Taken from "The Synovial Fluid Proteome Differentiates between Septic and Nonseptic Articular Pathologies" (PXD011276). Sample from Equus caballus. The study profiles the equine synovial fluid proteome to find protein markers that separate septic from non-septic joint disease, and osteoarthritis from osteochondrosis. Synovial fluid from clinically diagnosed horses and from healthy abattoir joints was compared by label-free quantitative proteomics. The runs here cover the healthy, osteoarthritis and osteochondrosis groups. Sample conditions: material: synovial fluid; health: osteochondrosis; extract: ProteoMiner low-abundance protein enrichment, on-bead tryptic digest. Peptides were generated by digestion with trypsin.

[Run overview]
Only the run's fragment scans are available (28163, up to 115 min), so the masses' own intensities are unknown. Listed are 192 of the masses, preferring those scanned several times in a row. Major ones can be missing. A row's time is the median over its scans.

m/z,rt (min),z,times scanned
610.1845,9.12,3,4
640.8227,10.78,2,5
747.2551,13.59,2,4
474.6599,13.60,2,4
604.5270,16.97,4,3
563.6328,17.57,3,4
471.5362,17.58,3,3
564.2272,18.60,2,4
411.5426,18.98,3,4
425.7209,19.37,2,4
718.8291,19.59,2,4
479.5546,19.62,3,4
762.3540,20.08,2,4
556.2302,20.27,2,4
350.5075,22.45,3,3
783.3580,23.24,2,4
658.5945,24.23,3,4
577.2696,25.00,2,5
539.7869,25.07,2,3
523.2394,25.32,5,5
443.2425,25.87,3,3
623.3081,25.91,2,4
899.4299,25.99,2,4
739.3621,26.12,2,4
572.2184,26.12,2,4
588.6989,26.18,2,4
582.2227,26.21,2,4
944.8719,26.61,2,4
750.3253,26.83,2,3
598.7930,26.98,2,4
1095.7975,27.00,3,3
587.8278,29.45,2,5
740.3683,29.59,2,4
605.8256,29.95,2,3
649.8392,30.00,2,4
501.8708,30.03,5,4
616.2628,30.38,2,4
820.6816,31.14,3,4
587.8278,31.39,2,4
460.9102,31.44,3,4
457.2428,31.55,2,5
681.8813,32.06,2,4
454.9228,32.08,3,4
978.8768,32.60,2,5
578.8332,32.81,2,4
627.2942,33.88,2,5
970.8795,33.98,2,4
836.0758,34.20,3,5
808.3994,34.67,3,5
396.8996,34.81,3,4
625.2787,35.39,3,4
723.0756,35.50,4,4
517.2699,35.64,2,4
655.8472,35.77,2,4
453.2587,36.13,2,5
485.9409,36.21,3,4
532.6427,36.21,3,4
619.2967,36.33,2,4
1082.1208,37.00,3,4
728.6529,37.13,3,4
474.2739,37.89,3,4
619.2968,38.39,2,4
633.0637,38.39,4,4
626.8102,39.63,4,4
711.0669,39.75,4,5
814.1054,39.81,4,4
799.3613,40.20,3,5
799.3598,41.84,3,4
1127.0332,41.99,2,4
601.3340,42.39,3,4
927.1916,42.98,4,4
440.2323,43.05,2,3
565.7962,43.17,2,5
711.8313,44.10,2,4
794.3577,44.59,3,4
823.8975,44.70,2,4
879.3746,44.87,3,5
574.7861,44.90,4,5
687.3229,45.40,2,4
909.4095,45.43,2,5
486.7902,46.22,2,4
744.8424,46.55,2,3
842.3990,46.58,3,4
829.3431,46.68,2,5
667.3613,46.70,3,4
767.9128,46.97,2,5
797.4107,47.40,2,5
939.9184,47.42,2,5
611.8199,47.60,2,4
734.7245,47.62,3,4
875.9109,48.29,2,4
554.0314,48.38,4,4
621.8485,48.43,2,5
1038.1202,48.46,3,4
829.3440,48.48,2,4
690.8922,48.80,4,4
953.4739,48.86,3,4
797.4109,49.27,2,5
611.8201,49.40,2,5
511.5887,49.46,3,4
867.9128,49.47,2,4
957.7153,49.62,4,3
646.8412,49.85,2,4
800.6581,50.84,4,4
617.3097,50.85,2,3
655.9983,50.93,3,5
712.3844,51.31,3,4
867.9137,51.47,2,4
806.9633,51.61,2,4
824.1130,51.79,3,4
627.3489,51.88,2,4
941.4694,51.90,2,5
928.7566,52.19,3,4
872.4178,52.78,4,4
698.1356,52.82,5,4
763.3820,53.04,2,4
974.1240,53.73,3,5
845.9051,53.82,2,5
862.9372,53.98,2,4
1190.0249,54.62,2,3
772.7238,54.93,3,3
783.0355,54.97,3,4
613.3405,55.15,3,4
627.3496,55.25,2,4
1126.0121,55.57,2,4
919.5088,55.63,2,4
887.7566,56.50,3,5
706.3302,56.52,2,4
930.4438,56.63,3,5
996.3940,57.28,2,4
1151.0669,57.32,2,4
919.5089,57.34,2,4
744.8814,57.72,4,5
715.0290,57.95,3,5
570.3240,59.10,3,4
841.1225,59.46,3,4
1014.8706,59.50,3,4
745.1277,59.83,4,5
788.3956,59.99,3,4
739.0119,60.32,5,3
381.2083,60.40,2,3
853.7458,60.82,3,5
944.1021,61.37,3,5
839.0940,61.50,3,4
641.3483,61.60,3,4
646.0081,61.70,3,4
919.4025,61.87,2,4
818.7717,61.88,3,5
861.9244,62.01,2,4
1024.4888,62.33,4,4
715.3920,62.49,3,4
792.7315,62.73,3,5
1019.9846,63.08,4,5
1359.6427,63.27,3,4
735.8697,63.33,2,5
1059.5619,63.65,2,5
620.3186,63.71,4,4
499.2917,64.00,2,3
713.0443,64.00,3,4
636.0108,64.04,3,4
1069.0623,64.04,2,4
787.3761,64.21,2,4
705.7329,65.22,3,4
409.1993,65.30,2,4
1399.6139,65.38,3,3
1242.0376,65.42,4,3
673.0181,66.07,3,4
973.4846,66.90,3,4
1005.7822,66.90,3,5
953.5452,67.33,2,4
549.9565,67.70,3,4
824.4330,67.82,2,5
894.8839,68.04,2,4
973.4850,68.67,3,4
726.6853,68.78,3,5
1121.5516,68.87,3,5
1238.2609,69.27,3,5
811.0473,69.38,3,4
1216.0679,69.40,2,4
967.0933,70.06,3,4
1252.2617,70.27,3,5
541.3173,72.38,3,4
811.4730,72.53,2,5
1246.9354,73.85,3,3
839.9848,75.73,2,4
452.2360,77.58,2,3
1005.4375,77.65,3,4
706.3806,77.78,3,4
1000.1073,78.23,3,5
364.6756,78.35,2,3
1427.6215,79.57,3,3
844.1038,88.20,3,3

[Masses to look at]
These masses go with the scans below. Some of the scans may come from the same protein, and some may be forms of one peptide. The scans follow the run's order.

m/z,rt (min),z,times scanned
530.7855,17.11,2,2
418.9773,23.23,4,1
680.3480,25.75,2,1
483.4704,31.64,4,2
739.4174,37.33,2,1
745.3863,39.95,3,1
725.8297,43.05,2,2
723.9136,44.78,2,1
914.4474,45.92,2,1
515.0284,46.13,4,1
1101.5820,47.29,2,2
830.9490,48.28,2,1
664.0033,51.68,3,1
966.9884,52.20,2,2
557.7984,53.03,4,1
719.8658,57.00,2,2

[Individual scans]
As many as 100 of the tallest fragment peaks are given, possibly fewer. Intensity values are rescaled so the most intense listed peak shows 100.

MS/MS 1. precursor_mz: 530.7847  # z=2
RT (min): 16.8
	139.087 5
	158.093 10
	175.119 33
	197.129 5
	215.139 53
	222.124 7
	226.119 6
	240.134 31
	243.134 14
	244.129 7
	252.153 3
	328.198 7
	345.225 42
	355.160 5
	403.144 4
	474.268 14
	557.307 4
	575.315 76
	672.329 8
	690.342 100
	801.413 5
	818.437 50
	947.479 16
Putative IDs: {"LEKDTEGLR": "99%"}
Matched peaks: y1+ at 175.119, y3+ at 345.225, y4+ at 474.268, y5+ at 575.315, y6+ at 690.342, y7+ at 818.437, y8+ at 947.479, b2+ at 243.134, y1-NH3+ at 158.093, y3-NH3+ at 328.198, y5-H2O+ at 557.307, y6-H2O+ at 672.329, y7-NH3+ at 801.413, a2+ at 215.139, internal-KD at 244.129, internal-DTEG at 403.144

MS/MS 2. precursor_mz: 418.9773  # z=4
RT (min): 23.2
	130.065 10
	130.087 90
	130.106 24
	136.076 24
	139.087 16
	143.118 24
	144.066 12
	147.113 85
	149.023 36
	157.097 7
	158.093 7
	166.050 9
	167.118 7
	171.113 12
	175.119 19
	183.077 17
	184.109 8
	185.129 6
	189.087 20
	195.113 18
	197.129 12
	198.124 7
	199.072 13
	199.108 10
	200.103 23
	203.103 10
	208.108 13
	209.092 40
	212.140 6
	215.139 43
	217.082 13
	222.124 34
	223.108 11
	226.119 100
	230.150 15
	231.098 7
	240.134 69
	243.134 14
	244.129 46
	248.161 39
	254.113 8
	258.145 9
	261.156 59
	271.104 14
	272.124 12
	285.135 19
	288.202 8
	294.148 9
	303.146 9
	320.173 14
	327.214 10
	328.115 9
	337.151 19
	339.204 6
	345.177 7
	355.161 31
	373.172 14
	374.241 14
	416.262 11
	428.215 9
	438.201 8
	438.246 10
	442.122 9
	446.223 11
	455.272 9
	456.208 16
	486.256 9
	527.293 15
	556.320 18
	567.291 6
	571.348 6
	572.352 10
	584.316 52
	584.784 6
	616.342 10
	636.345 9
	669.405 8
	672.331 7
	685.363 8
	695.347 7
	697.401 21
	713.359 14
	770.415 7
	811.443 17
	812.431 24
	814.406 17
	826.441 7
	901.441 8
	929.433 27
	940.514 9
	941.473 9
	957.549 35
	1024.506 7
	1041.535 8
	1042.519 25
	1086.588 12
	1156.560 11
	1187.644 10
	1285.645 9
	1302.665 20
Against scan 1, the neutral mass is about 612.33 Da heavier. Shared peaks include that scan's b2+. Shifted by that mass: scan 1's y3+ to 957.549 (y8+ here), y4+ to 1086.588 (y9+ here), y5+ to 1187.644 (y10+ here), y6+ to 1302.665 (y11+ here).
Putative IDs: {"LEKDTEGLRQELNK": "99%"}
Matched peaks: y1+ at 147.113, y2+ at 261.156, y3+ at 374.241, y8+ at 957.549, y9+ at 1086.588, y10+ at 1187.644, y11+ at 1302.665, b2+ at 243.134, b4+ at 486.256, y1-NH3+ at 130.087, y2-NH3+ at 244.129, y6-NH3+ at 770.415, y8-NH3+ at 940.514, y11-NH3+ at 1285.645, a2+ at 215.139, internal-GLR at 327.214, internal-KDT at 345.177, internal-EKD-H2O at 355.161, internal-EKD at 373.172, internal-GLRQ at 455.272, internal-LRQE at 527.293

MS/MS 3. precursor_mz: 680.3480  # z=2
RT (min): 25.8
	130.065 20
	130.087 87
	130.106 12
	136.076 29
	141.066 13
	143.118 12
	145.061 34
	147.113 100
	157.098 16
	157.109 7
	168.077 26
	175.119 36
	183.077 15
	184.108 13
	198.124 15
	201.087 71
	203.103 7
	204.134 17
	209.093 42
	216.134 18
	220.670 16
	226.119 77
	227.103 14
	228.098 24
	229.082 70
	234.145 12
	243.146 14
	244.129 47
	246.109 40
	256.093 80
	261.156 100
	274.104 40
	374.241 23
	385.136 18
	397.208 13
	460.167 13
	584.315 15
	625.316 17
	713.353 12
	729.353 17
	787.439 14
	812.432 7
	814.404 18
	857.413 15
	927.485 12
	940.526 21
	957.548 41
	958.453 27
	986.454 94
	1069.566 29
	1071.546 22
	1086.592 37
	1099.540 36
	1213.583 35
Relative to scan 2, this peptide measures about 313.20 Da lighter. Recurring here: scan 2's y1+, y2+, y3+, y8+ and y9+.
Putative IDs: {"[+57.0215]-DTEGLRQELNK": "70%"}
Matched peaks: y1+ at 147.113, y2+ at 261.156, y3+ at 374.241, y6+ at 787.439, y8+ at 957.548, y9+ at 1086.592, b2+ at 274.104, b4+ at 460.167, b6+ at 729.353, b7+ at 857.413, b8+ at 986.454, b9+ at 1099.540, b10+ at 1213.583, y1-NH3+ at 130.087, y2-H2O+ at 243.146, y2-NH3+ at 244.129, y8-NH3+ at 940.526, y9-NH3+ at 1069.566, b2-H2O+ at 256.093, b3-H2O+ at 385.136, a1+ at 145.061, a2+ at 246.109, a8+ at 958.453, a9+ at 1071.546

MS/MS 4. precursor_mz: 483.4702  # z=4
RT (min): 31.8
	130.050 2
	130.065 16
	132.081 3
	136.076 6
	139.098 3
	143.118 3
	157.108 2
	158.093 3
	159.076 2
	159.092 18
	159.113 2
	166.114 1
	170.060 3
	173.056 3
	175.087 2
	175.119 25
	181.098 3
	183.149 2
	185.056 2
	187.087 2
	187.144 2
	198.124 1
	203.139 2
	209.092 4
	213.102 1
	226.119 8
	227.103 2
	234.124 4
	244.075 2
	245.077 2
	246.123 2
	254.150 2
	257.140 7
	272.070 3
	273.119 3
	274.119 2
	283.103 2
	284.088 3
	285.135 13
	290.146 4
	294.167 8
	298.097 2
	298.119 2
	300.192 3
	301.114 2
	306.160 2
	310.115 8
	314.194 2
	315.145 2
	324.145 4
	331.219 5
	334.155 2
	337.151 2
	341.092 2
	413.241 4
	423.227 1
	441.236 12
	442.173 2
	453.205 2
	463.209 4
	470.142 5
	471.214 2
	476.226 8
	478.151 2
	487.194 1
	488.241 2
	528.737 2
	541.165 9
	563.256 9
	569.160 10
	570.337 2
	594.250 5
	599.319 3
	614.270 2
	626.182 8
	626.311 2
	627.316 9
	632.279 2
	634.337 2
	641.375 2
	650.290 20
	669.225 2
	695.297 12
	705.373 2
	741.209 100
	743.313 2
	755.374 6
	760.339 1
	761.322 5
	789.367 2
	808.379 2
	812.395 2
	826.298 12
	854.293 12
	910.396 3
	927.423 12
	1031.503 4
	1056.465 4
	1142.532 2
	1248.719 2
Putative IDs: {"RHFWQGDEPQSSWDR": "99%"}
Matched peaks: y1+ at 175.119, y2+ at 290.146, y3+ at 476.226, y4+ at 563.256, y5+ at 650.290, b2+ at 294.167, b3+ at 441.236, b4+ at 627.316, b5+ at 755.374, b6+ at 812.395, b7+ at 927.423, b8+ at 1056.465, b8++ at 528.737, y1-H2O+ at 157.108, y1-NH3+ at 158.093, y2-NH3+ at 273.119, y5-H2O+ at 632.279, y6-H2O+ at 760.339, y6-NH3+ at 761.322, b3-H2O+ at 423.227, b7-NH3+ at 910.396, a3+ at 413.241, a4+ at 599.319, internal-QGD at 301.114, internal-HFW at 471.214, internal-WQGD at 487.194, W immonium at 159.092

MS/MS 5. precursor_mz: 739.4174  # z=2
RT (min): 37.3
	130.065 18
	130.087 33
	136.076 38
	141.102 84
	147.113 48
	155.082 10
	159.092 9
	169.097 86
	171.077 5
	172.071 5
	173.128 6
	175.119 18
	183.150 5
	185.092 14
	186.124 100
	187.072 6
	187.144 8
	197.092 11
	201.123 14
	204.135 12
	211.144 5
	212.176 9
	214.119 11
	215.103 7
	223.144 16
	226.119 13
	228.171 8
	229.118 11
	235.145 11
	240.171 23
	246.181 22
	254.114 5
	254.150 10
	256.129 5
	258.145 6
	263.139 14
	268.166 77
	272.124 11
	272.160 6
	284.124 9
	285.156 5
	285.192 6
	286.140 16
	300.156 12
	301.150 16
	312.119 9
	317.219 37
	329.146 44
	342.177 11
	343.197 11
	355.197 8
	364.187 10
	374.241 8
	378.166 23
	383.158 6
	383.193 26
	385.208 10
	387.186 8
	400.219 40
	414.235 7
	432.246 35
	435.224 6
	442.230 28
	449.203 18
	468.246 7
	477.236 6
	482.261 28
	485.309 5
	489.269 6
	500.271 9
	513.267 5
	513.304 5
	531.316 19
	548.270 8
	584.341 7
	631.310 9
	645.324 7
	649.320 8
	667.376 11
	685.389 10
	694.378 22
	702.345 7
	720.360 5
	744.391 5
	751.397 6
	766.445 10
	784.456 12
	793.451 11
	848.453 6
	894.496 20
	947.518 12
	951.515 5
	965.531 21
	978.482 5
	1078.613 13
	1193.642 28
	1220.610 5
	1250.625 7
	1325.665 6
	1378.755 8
Putative IDs: {"[+57.0215]-VKDLATVYVDAVK": "65%", "VK[+57.0215]DLATVYVDAVK": "5%"}
Same sequence; the site is what is uncertain.
Matched peaks for the leading candidate: y1+ at 147.113, y2+ at 246.181, y3+ at 317.219, y4+ at 432.246, y5+ at 531.316, y6+ at 694.378, y7+ at 793.451, y8+ at 894.496, y9+ at 965.531, y10+ at 1078.613, y11+ at 1193.642, b2+ at 285.192, b3+ at 400.219, b4+ at 513.304, b5+ at 584.341, b6+ at 685.389, b6++ at 343.197, b7+ at 784.456, b8+ at 947.518, y1-NH3+ at 130.087, y2-H2O+ at 228.171, y4-H2O+ at 414.235, b2-NH3+ at 268.166, b3-NH3+ at 383.193, b6-H2O+ at 667.376, b7-H2O+ at 766.445, a4+ at 485.309, internal-ATV-H2O at 254.150, internal-ATV at 272.160, internal-VDA at 286.140, internal-DLA at 300.156, internal-TVY at 364.187, internal-YVD at 378.166, internal-VDAV at 385.208, internal-ATVY at 435.224, internal-YVDA at 449.203, internal-VYVD at 477.236, Y immonium at 136.076

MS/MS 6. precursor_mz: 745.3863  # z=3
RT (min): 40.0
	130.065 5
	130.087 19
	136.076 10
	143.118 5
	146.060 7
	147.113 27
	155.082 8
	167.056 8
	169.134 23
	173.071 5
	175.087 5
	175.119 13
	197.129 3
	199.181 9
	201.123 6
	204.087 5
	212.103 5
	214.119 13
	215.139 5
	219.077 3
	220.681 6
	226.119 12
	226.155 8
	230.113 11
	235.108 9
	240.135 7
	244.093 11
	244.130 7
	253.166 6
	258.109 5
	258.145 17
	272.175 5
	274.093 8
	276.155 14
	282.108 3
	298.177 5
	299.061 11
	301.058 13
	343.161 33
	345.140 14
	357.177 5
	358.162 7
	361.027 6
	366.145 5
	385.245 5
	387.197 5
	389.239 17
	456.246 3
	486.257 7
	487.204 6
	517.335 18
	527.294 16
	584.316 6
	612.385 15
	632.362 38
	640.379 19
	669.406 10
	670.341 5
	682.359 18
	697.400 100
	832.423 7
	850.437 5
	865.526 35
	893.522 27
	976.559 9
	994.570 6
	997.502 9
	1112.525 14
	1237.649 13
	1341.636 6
Putative IDs: {"LREQLGPVTQDFW[+31.9898]DKLEK": "90%"}
Matched peaks: y1+ at 147.113, y2+ at 276.155, y3+ at 389.239, y4+ at 517.335, y5+ at 632.362, y6+ at 850.437, y7+ at 997.502, y8+ at 1112.525, y10+ at 1341.636, b4+ at 527.294, b5+ at 640.379, b6+ at 697.400, b8+ at 893.522, b9+ at 994.570, b11+ at 1237.649, y1-NH3+ at 130.087, y2-H2O+ at 258.145, y6-H2O+ at 832.423, b2-NH3+ at 253.166, b9-H2O+ at 976.559, a5+ at 612.385, a6+ at 669.406, a8+ at 865.526, internal-GP at 155.082, internal-PV-CO at 169.134, internal-PV at 197.129, internal-VT at 201.123, internal-TQ-H2O at 212.103, internal-TQ at 230.113, internal-QD at 244.093, internal-DK at 244.130, internal-EQ at 258.109, internal-PVT at 298.177, internal-TQD at 345.140, internal-FW[+31.9898] at 366.145, internal-DKLE at 486.257

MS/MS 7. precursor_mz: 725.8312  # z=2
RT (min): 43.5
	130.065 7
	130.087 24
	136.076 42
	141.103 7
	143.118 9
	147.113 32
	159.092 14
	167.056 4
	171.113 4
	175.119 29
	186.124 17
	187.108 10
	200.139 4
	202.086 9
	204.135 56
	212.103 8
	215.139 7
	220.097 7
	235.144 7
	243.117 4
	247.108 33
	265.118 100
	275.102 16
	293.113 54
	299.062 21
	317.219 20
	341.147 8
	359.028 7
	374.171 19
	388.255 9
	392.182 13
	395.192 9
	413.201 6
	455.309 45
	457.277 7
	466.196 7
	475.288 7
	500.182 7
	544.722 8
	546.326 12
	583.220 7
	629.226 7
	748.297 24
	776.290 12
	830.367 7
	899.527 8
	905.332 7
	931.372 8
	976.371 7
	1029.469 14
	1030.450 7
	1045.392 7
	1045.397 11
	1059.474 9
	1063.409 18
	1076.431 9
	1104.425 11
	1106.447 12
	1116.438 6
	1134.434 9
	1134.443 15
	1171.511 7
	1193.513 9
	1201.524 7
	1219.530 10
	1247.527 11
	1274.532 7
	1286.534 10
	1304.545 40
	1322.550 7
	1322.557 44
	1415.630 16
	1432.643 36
Putative IDs: unidentified

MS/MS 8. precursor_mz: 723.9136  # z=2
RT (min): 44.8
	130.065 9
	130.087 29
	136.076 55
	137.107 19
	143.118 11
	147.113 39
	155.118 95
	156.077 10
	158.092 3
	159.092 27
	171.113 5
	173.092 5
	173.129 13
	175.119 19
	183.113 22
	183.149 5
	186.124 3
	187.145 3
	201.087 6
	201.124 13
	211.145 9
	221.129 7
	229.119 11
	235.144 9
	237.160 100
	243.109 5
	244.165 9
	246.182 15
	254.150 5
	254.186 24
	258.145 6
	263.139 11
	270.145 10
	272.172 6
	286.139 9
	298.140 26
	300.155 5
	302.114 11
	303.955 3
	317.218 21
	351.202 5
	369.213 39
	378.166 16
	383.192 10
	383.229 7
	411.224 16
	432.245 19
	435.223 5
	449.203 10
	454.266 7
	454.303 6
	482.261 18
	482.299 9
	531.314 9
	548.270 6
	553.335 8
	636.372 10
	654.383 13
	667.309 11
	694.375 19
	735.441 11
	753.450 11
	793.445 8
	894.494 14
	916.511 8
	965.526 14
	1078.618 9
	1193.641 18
Putative IDs: {"[+26.0157]-VKDLATVYVDAVK": "90%"}
Matched peaks: y1+ at 147.113, y2+ at 246.182, y3+ at 317.218, y4+ at 432.245, y5+ at 531.314, y6+ at 694.375, y7+ at 793.445, y8+ at 894.494, y9+ at 965.526, y10+ at 1078.618, y11+ at 1193.641, b2+ at 254.186, b3+ at 369.213, b4+ at 482.299, b5+ at 553.335, b6+ at 654.383, b7+ at 753.450, b8+ at 916.511, y1-NH3+ at 130.087, b2-NH3+ at 237.160, b3-H2O+ at 351.202, b6-H2O+ at 636.372, b7-H2O+ at 735.441, a4+ at 454.303, internal-AV-CO at 143.118, internal-AV at 171.113, internal-AT at 173.092, internal-TV-CO at 173.129, internal-TV-H2O at 183.113, internal-TV at 201.124, internal-DL at 229.119, internal-VY-CO at 235.144, internal-VY at 263.139, internal-VDA at 286.139, internal-DLA at 300.155, internal-YVD at 378.166, internal-ATVY at 435.223, internal-YVDA at 449.203, Y immonium at 136.076

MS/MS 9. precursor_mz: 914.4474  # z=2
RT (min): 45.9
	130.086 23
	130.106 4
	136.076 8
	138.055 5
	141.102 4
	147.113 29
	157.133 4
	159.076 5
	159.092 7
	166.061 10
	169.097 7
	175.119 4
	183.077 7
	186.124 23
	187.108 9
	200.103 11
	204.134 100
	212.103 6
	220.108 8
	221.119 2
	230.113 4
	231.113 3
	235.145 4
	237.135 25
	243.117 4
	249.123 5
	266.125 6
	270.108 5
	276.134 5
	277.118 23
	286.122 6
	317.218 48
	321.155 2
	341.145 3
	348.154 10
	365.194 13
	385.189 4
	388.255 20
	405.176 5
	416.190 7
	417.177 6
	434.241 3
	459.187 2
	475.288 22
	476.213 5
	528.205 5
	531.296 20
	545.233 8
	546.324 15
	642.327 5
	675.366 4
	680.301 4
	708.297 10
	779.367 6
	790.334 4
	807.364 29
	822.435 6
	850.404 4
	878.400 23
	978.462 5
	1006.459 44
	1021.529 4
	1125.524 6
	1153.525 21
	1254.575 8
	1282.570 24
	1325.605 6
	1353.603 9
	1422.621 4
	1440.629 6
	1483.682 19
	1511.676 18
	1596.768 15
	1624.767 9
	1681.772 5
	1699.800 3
Putative IDs: {"DSGREYVAQFEASALGK": "99%"}
Matched peaks: y1+ at 147.113, y2+ at 204.134, y3+ at 317.218, y4+ at 388.255, y5+ at 475.288, y6+ at 546.324, y7+ at 675.366, y8+ at 822.435, y10+ at 1021.529, b4+ at 416.190, b5+ at 545.233, b6+ at 708.297, b7+ at 807.364, b8+ at 878.400, b9+ at 1006.459, b10+ at 1153.525, b11+ at 1282.570, b12+ at 1353.603, b13+ at 1440.629, b14+ at 1511.676, b15+ at 1624.767, b16+ at 1681.772, y1-NH3+ at 130.086, y2-H2O+ at 186.124, y2-NH3+ at 187.108, b5-NH3+ at 528.205, b7-NH3+ at 790.334, b13-H2O+ at 1422.621, a6+ at 680.301, a7+ at 779.367, a8+ at 850.404, a9+ at 978.462, a11+ at 1254.575, a12+ at 1325.605, a14+ at 1483.682, a15+ at 1596.768, internal-AS at 159.076, internal-AQ at 200.103, internal-ASA-H2O at 212.103, internal-ASA at 230.113, internal-FE-CO at 249.123, internal-QF at 276.134, internal-FE at 277.118, internal-FEA at 348.154, internal-QFE at 405.176, internal-AQFE at 476.213, Y immonium at 136.076

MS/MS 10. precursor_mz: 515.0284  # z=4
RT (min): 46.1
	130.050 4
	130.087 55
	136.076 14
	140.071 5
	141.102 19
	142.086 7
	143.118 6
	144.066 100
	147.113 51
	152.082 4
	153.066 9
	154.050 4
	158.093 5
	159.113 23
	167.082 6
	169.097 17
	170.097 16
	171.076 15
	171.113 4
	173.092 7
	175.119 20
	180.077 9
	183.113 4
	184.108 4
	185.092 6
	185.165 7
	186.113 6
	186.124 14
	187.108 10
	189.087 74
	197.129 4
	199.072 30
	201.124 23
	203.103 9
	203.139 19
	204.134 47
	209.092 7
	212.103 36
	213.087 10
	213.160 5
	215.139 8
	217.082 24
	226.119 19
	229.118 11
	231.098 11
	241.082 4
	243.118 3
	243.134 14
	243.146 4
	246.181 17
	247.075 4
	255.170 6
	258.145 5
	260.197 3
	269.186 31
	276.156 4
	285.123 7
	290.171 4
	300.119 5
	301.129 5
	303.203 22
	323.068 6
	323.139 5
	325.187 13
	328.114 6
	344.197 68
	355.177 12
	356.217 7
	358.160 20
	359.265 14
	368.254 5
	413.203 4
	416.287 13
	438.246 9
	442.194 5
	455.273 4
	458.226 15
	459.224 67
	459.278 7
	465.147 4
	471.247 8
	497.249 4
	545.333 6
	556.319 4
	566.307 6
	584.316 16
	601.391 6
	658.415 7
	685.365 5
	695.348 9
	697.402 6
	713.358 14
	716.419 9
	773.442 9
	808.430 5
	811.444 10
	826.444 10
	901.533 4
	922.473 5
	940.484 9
Putative IDs: {"DTEGLRQELNKDLELVK[+57.0215]": "65%", "DTEGLRQELNKDLE[+57.0215]LVK": "10%"}
Same sequence; the site is what is uncertain.
Matched peaks for the leading candidate: y1+ at 204.134, y2+ at 303.203, y3+ at 416.287, y4+ at 545.333, y5+ at 658.415, y6+ at 773.442, y7+ at 901.533, b2+ at 217.082, y1-H2O+ at 186.124, y1-NH3+ at 187.108, y9-NH3++ at 556.319, b2-H2O+ at 199.072, b3-H2O+ at 328.114, a2+ at 189.087

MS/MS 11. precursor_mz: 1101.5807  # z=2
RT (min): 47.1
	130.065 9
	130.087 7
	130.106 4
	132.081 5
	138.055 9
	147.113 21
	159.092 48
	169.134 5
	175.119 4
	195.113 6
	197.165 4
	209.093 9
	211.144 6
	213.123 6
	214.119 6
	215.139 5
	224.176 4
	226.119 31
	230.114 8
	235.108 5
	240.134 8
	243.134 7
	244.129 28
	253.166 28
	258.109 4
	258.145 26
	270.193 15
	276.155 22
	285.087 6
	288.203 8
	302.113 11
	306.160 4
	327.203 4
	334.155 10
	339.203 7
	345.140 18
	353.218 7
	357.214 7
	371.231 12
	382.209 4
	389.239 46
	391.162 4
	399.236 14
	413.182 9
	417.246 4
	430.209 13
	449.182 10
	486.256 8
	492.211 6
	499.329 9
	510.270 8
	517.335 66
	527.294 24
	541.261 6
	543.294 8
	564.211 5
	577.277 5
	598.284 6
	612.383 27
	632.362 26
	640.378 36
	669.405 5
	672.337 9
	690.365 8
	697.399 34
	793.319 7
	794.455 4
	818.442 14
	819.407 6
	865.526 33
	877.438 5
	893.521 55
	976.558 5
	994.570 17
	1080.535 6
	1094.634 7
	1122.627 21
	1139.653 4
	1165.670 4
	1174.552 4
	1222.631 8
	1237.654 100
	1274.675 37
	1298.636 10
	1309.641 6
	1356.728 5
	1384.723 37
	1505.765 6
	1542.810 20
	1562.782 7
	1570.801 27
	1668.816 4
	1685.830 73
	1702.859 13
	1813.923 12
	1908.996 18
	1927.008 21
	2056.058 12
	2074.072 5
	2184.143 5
Against scan 6, this peptide measures about 31.99 Da lighter. Recurring here: that scan's b8+, b9+, b11+, y1+, y2+, y3+, y4+ and y5+. Moved by the same mass: that scan's y6+ to 818.442, y8+ to 1080.535, y10+ to 1309.641.
Putative IDs: {"LREQLGPVTQDFWDKLEK": "99%"}
Matched peaks: y1+ at 147.113, y2+ at 276.155, y3+ at 389.239, y4+ at 517.335, y5+ at 632.362, y6+ at 818.442, y8+ at 1080.535, y10+ at 1309.641, y12+ at 1505.765, y13+ at 1562.782, b2+ at 270.193, b3+ at 399.236, b4+ at 527.294, b5+ at 640.378, b6+ at 697.399, b7+ at 794.455, b8+ at 893.521, b9+ at 994.570, b10+ at 1122.627, b11+ at 1237.654, b12+ at 1384.723, b13+ at 1570.801, b14+ at 1685.830, b15+ at 1813.923, b16+ at 1927.008, b17+ at 2056.058, y1-NH3+ at 130.087, y2-H2O+ at 258.145, y3-H2O+ at 371.231, y4-H2O+ at 499.329, b2-NH3+ at 253.166, b3-NH3+ at 382.209, b4-NH3+ at 510.270, b9-H2O+ at 976.558, b14-NH3+ at 1668.816, b16-H2O+ at 1908.996, a5+ at 612.383, a6+ at 669.405, a8+ at 865.526, a10+ at 1094.634, a12+ at 1356.728, a13+ at 1542.810, internal-LE-CO at 215.139, internal-TQ at 230.114, internal-LE at 243.134, internal-DK at 244.129, internal-EQ at 258.109, internal-WD at 302.113, internal-FW-CO at 306.160, internal-FW at 334.155, internal-TQD at 345.140, internal-DKL at 357.214, internal-QDF at 391.162, internal-WDK at 430.209, internal-DFW at 449.182, internal-DKLE at 486.256, internal-TQDF at 492.211, internal-PVTQD at 541.261, internal-WDKL at 543.294, internal-DFWD at 564.211, internal-FWDK at 577.277, W immonium at 159.092

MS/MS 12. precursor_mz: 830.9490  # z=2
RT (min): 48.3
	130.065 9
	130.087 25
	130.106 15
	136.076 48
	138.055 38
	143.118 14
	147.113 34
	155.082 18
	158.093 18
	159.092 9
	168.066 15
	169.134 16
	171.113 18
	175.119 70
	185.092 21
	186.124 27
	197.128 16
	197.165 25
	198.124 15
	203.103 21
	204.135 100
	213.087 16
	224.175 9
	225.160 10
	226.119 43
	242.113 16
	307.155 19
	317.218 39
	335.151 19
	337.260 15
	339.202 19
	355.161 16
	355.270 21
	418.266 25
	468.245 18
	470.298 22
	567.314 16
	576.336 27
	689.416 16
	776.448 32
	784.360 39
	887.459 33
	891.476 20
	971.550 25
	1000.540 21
Putative IDs: {"KLLDNWDSLGTTLGK": "99%"}
Matched peaks: y1+ at 147.113, y2+ at 204.135, y3+ at 317.218, y4+ at 418.266, y6+ at 576.336, y7+ at 689.416, y8+ at 776.448, y9+ at 891.476, b3+ at 355.270, b4+ at 470.298, y1-NH3+ at 130.087, y2-H2O+ at 186.124, b2-H2O+ at 224.175, b2-NH3+ at 225.160, b3-H2O+ at 337.260, b5-NH3+ at 567.314, W immonium at 159.092

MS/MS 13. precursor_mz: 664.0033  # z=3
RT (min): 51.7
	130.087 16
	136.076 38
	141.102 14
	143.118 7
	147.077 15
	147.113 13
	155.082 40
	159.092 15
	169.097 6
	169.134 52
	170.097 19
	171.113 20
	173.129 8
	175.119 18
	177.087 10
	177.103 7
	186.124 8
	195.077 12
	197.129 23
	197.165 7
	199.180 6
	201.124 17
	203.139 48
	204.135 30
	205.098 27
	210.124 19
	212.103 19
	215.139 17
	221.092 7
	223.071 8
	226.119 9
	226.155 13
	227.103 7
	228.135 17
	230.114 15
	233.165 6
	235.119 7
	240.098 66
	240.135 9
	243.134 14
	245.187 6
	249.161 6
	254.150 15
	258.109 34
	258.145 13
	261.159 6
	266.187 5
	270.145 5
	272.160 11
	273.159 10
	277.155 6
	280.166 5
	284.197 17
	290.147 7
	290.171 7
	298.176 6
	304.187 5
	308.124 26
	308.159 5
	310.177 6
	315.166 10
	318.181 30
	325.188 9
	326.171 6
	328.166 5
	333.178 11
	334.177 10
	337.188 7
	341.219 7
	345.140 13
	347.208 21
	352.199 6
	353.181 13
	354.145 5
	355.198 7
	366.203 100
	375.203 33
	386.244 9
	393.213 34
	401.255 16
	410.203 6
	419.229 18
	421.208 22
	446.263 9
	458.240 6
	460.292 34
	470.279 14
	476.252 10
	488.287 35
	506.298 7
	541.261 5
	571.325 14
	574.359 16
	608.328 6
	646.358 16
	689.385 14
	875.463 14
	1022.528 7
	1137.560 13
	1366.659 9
Putative IDs: {"EQLGPVTQDFWDKLE[+57.0215]K": "65%", "EQLGPVTQDFWDKLEK[+57.0215]": "10%"}
Same sequence; the site is what is uncertain.
Matched peaks for the leading candidate: y1+ at 147.113, y2+ at 333.178, y3+ at 446.263, y4+ at 574.359, y5+ at 689.385, y6+ at 875.463, y7+ at 1022.528, y8+ at 1137.560, y10+ at 1366.659, b2+ at 258.109, y1-NH3+ at 130.087, y2-H2O+ at 315.166, b2-H2O+ at 240.098, b3-H2O+ at 353.181, b4-H2O+ at 410.203, a2+ at 230.114, W immonium at 159.092

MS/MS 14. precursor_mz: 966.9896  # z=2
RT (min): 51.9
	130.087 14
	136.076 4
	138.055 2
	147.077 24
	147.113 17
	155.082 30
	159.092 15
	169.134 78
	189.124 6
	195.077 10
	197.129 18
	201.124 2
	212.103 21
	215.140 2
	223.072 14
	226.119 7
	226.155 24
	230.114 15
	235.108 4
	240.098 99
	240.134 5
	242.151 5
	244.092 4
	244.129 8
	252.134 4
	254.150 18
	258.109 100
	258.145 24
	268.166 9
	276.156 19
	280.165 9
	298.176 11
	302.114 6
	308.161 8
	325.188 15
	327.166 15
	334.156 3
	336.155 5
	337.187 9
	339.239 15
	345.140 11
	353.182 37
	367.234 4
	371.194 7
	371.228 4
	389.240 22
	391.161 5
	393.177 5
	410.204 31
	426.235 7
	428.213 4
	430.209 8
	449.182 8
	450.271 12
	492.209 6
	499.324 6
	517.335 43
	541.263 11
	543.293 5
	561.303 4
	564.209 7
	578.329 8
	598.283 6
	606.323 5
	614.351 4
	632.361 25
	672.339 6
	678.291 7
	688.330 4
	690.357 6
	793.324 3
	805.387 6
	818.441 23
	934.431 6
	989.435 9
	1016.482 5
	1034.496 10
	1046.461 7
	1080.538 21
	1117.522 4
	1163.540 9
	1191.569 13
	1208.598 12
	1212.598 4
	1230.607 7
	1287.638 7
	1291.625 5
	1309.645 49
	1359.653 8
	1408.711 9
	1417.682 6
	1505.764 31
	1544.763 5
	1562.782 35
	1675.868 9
Relative to scan 11, this peptide measures about 269.18 Da lighter. Recurring here: that scan's y3+, y4+, y5+, y6+, y8+, y10+, y12+ and y13+. Shifted by that mass: that scan's b4+ to 258.109 (b2+ here), b5+ to 371.194 (b3+ here), b6+ to 428.213 (b4+ here).
Putative IDs: {"EQLGPVTQDFWDKLEK": "99%"}
Matched peaks: y1+ at 147.113, y2+ at 276.156, y3+ at 389.240, y4+ at 517.335, y5+ at 632.361, y6+ at 818.441, y8+ at 1080.538, y9+ at 1208.598, y10+ at 1309.645, y11+ at 1408.711, y12+ at 1505.764, y13+ at 1562.782, y14+ at 1675.868, b2+ at 258.109, b3+ at 371.194, b4+ at 428.213, y1-NH3+ at 130.087, y2-H2O+ at 258.145, y3-H2O+ at 371.228, y4-H2O+ at 499.324, y5-H2O+ at 614.351, y9-NH3+ at 1191.569, y10-H2O+ at 1291.625, b2-H2O+ at 240.098, b3-H2O+ at 353.182, b4-H2O+ at 410.204, b6-H2O+ at 606.323, a2+ at 230.114, internal-GP at 155.082, internal-PV-CO at 169.134, internal-PV at 197.129, internal-VT at 201.124, internal-QL at 242.151, internal-QD at 244.092, internal-DK at 244.129, internal-GPV at 254.150, internal-LGP at 268.166, internal-PVT-H2O at 280.165, internal-PVT at 298.176, internal-WD at 302.114, internal-FW at 334.156, internal-TQD at 345.140, internal-LGPV at 367.234, internal-QDF at 391.161, internal-PVTQ at 426.235, internal-WDK at 430.209, internal-DFW at 449.182, internal-TQDF at 492.209, internal-PVTQD at 541.263, internal-WDKL at 543.293, internal-DFWD at 564.209, internal-PVTQDF at 688.330, W immonium at 159.092

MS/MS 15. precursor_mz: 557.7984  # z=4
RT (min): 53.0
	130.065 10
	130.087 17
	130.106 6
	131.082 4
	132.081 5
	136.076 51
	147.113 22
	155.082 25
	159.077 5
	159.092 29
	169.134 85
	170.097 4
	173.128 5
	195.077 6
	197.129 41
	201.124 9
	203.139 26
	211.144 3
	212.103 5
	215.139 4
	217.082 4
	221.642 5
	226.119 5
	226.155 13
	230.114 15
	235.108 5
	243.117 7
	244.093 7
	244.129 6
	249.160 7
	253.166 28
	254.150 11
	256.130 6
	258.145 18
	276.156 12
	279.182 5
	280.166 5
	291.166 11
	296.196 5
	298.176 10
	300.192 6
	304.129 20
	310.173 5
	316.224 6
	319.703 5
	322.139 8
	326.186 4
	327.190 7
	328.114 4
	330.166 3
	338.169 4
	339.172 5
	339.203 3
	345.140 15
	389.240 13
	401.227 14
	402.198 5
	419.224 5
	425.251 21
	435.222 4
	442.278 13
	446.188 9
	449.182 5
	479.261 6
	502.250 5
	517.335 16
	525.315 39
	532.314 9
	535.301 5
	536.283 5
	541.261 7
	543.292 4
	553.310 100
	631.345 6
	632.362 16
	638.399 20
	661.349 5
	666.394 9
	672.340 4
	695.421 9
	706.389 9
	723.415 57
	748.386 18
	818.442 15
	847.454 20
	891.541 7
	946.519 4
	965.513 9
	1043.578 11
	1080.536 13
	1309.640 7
Against scan 11, the neutral mass is about 26.02 Da heavier. The peaks in common include that scan's y1+, y2+, y3+, y4+, y5+, y6+, y8+ and y10+. Shifted by that mass: scan 11's b3+ to 425.251, b4+ to 553.310, b5+ to 666.394, b6+ to 723.415.
Putative IDs: {"[+26.0157]-LREQLGPVTQDFWDKLEK": "90%"}
Matched peaks: y1+ at 147.113, y2+ at 276.156, y3+ at 389.240, y4+ at 517.335, y5+ at 632.362, y6+ at 818.442, y7+ at 965.513, y8+ at 1080.536, y10+ at 1309.640, b3+ at 425.251, b4+ at 553.310, b5+ at 666.394, b6+ at 723.415, y1-NH3+ at 130.087, y2-H2O+ at 258.145, b2-NH3+ at 279.182, b4-H2O+ at 535.301, b4-NH3+ at 536.283, b6-NH3+ at 706.389, a4+ at 525.315, a5+ at 638.399, a6+ at 695.421, internal-GPV at 254.150, internal-PVT-H2O at 280.166, internal-PVT at 298.176, internal-TQD at 345.140, internal-DFW at 449.182, internal-PVTQD at 541.261, internal-WDKL at 543.292, W immonium at 159.092

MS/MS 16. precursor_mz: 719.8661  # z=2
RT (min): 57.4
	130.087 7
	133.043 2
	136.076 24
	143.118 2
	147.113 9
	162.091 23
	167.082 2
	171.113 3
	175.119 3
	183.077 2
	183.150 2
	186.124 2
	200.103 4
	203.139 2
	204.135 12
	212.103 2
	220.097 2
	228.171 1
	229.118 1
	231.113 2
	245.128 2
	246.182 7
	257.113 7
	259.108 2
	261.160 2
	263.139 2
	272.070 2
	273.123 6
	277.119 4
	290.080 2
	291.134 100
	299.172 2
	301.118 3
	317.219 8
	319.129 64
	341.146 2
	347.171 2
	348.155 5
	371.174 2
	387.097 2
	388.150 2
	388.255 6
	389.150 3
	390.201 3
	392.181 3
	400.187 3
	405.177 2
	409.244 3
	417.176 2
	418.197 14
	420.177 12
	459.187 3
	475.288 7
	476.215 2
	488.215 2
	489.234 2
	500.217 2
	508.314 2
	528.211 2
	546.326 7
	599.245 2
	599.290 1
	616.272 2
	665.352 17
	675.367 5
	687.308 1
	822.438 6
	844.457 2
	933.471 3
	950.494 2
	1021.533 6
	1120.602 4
Against scan 9, this peptide measures about 389.16 Da lighter. The peaks in common include scan 9's y2+, y3+, y4+, y5+, y6+, y7+, y8+ and y10+. Shifted by that mass: scan 9's b6+ to 319.129 (b2+ here), b7+ to 418.197 (b3+ here), b8+ to 489.234 (b4+ here).
Putative IDs: {"[+26.0157]-EYVAQFEASALGK": "90%"}
Matched peaks: y1+ at 147.113, y2+ at 204.135, y3+ at 317.219, y4+ at 388.255, y5+ at 475.288, y6+ at 546.326, y7+ at 675.367, y8+ at 822.438, y9+ at 950.494, y10+ at 1021.533, y11+ at 1120.602, b2+ at 319.129, b3+ at 418.197, b4+ at 489.234, y1-NH3+ at 130.087, y2-H2O+ at 186.124, y9-NH3+ at 933.471, b2-H2O+ at 301.118, b3-H2O+ at 400.187, a2+ at 291.134, a3+ at 390.201, internal-VA-CO at 143.118, internal-VA at 171.113, internal-AQ at 200.103, internal-FE-H2O at 259.108, internal-YV at 263.139, internal-FE at 277.119, internal-VAQ at 299.172, internal-AQF at 347.171, internal-FEA at 348.155, internal-QFE at 405.177, internal-AQFE at 476.215, Y immonium at 136.076

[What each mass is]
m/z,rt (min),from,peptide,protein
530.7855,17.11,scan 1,LEKDTEGLR,APOA1
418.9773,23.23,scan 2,LEKDTEGLRQELNK,APOA1
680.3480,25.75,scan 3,[+57.0215]-DTEGLRQELNK (uncertain),"APOA1, if the peptide is right"
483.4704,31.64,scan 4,RHFWQGDEPQSSWDR,APOA1
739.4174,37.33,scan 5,[+57.0215]-VKDLATVYVDAVK (uncertain),"APOA1, if the peptide is right"
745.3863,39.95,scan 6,LREQLGPVTQDFW[+31.9898]DKLEK,APOA1
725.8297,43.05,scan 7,unknown,-
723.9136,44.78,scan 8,[+26.0157]-VKDLATVYVDAVK,APOA1
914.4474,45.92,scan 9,DSGREYVAQFEASALGK,APOA1
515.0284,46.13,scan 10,DTEGLRQELNKDLELVK[+57.0215] (uncertain),"APOA1, if the peptide is right"
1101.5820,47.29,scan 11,LREQLGPVTQDFWDKLEK,APOA1
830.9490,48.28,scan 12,KLLDNWDSLGTTLGK,APOA1
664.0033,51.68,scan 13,EQLGPVTQDFWDKLE[+57.0215]K (uncertain),"APOA1, if the peptide is right"
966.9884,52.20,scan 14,EQLGPVTQDFWDKLEK,APOA1
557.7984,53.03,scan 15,[+26.0157]-LREQLGPVTQDFWDKLEK,APOA1
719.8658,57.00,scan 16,[+26.0157]-EYVAQFEASALGK,APOA1

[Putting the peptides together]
- Scans 1, 2, 4, 6, 8, 9, 11, 12, 14, 15 and 16: 9 peptides of Apolipoprotein A-I (APOA1, A0A9L0RR06). These scans cover residues 19-63 and 68-111 of its 251 residues. Scans 3, 5, 10 and 13 may belong here too.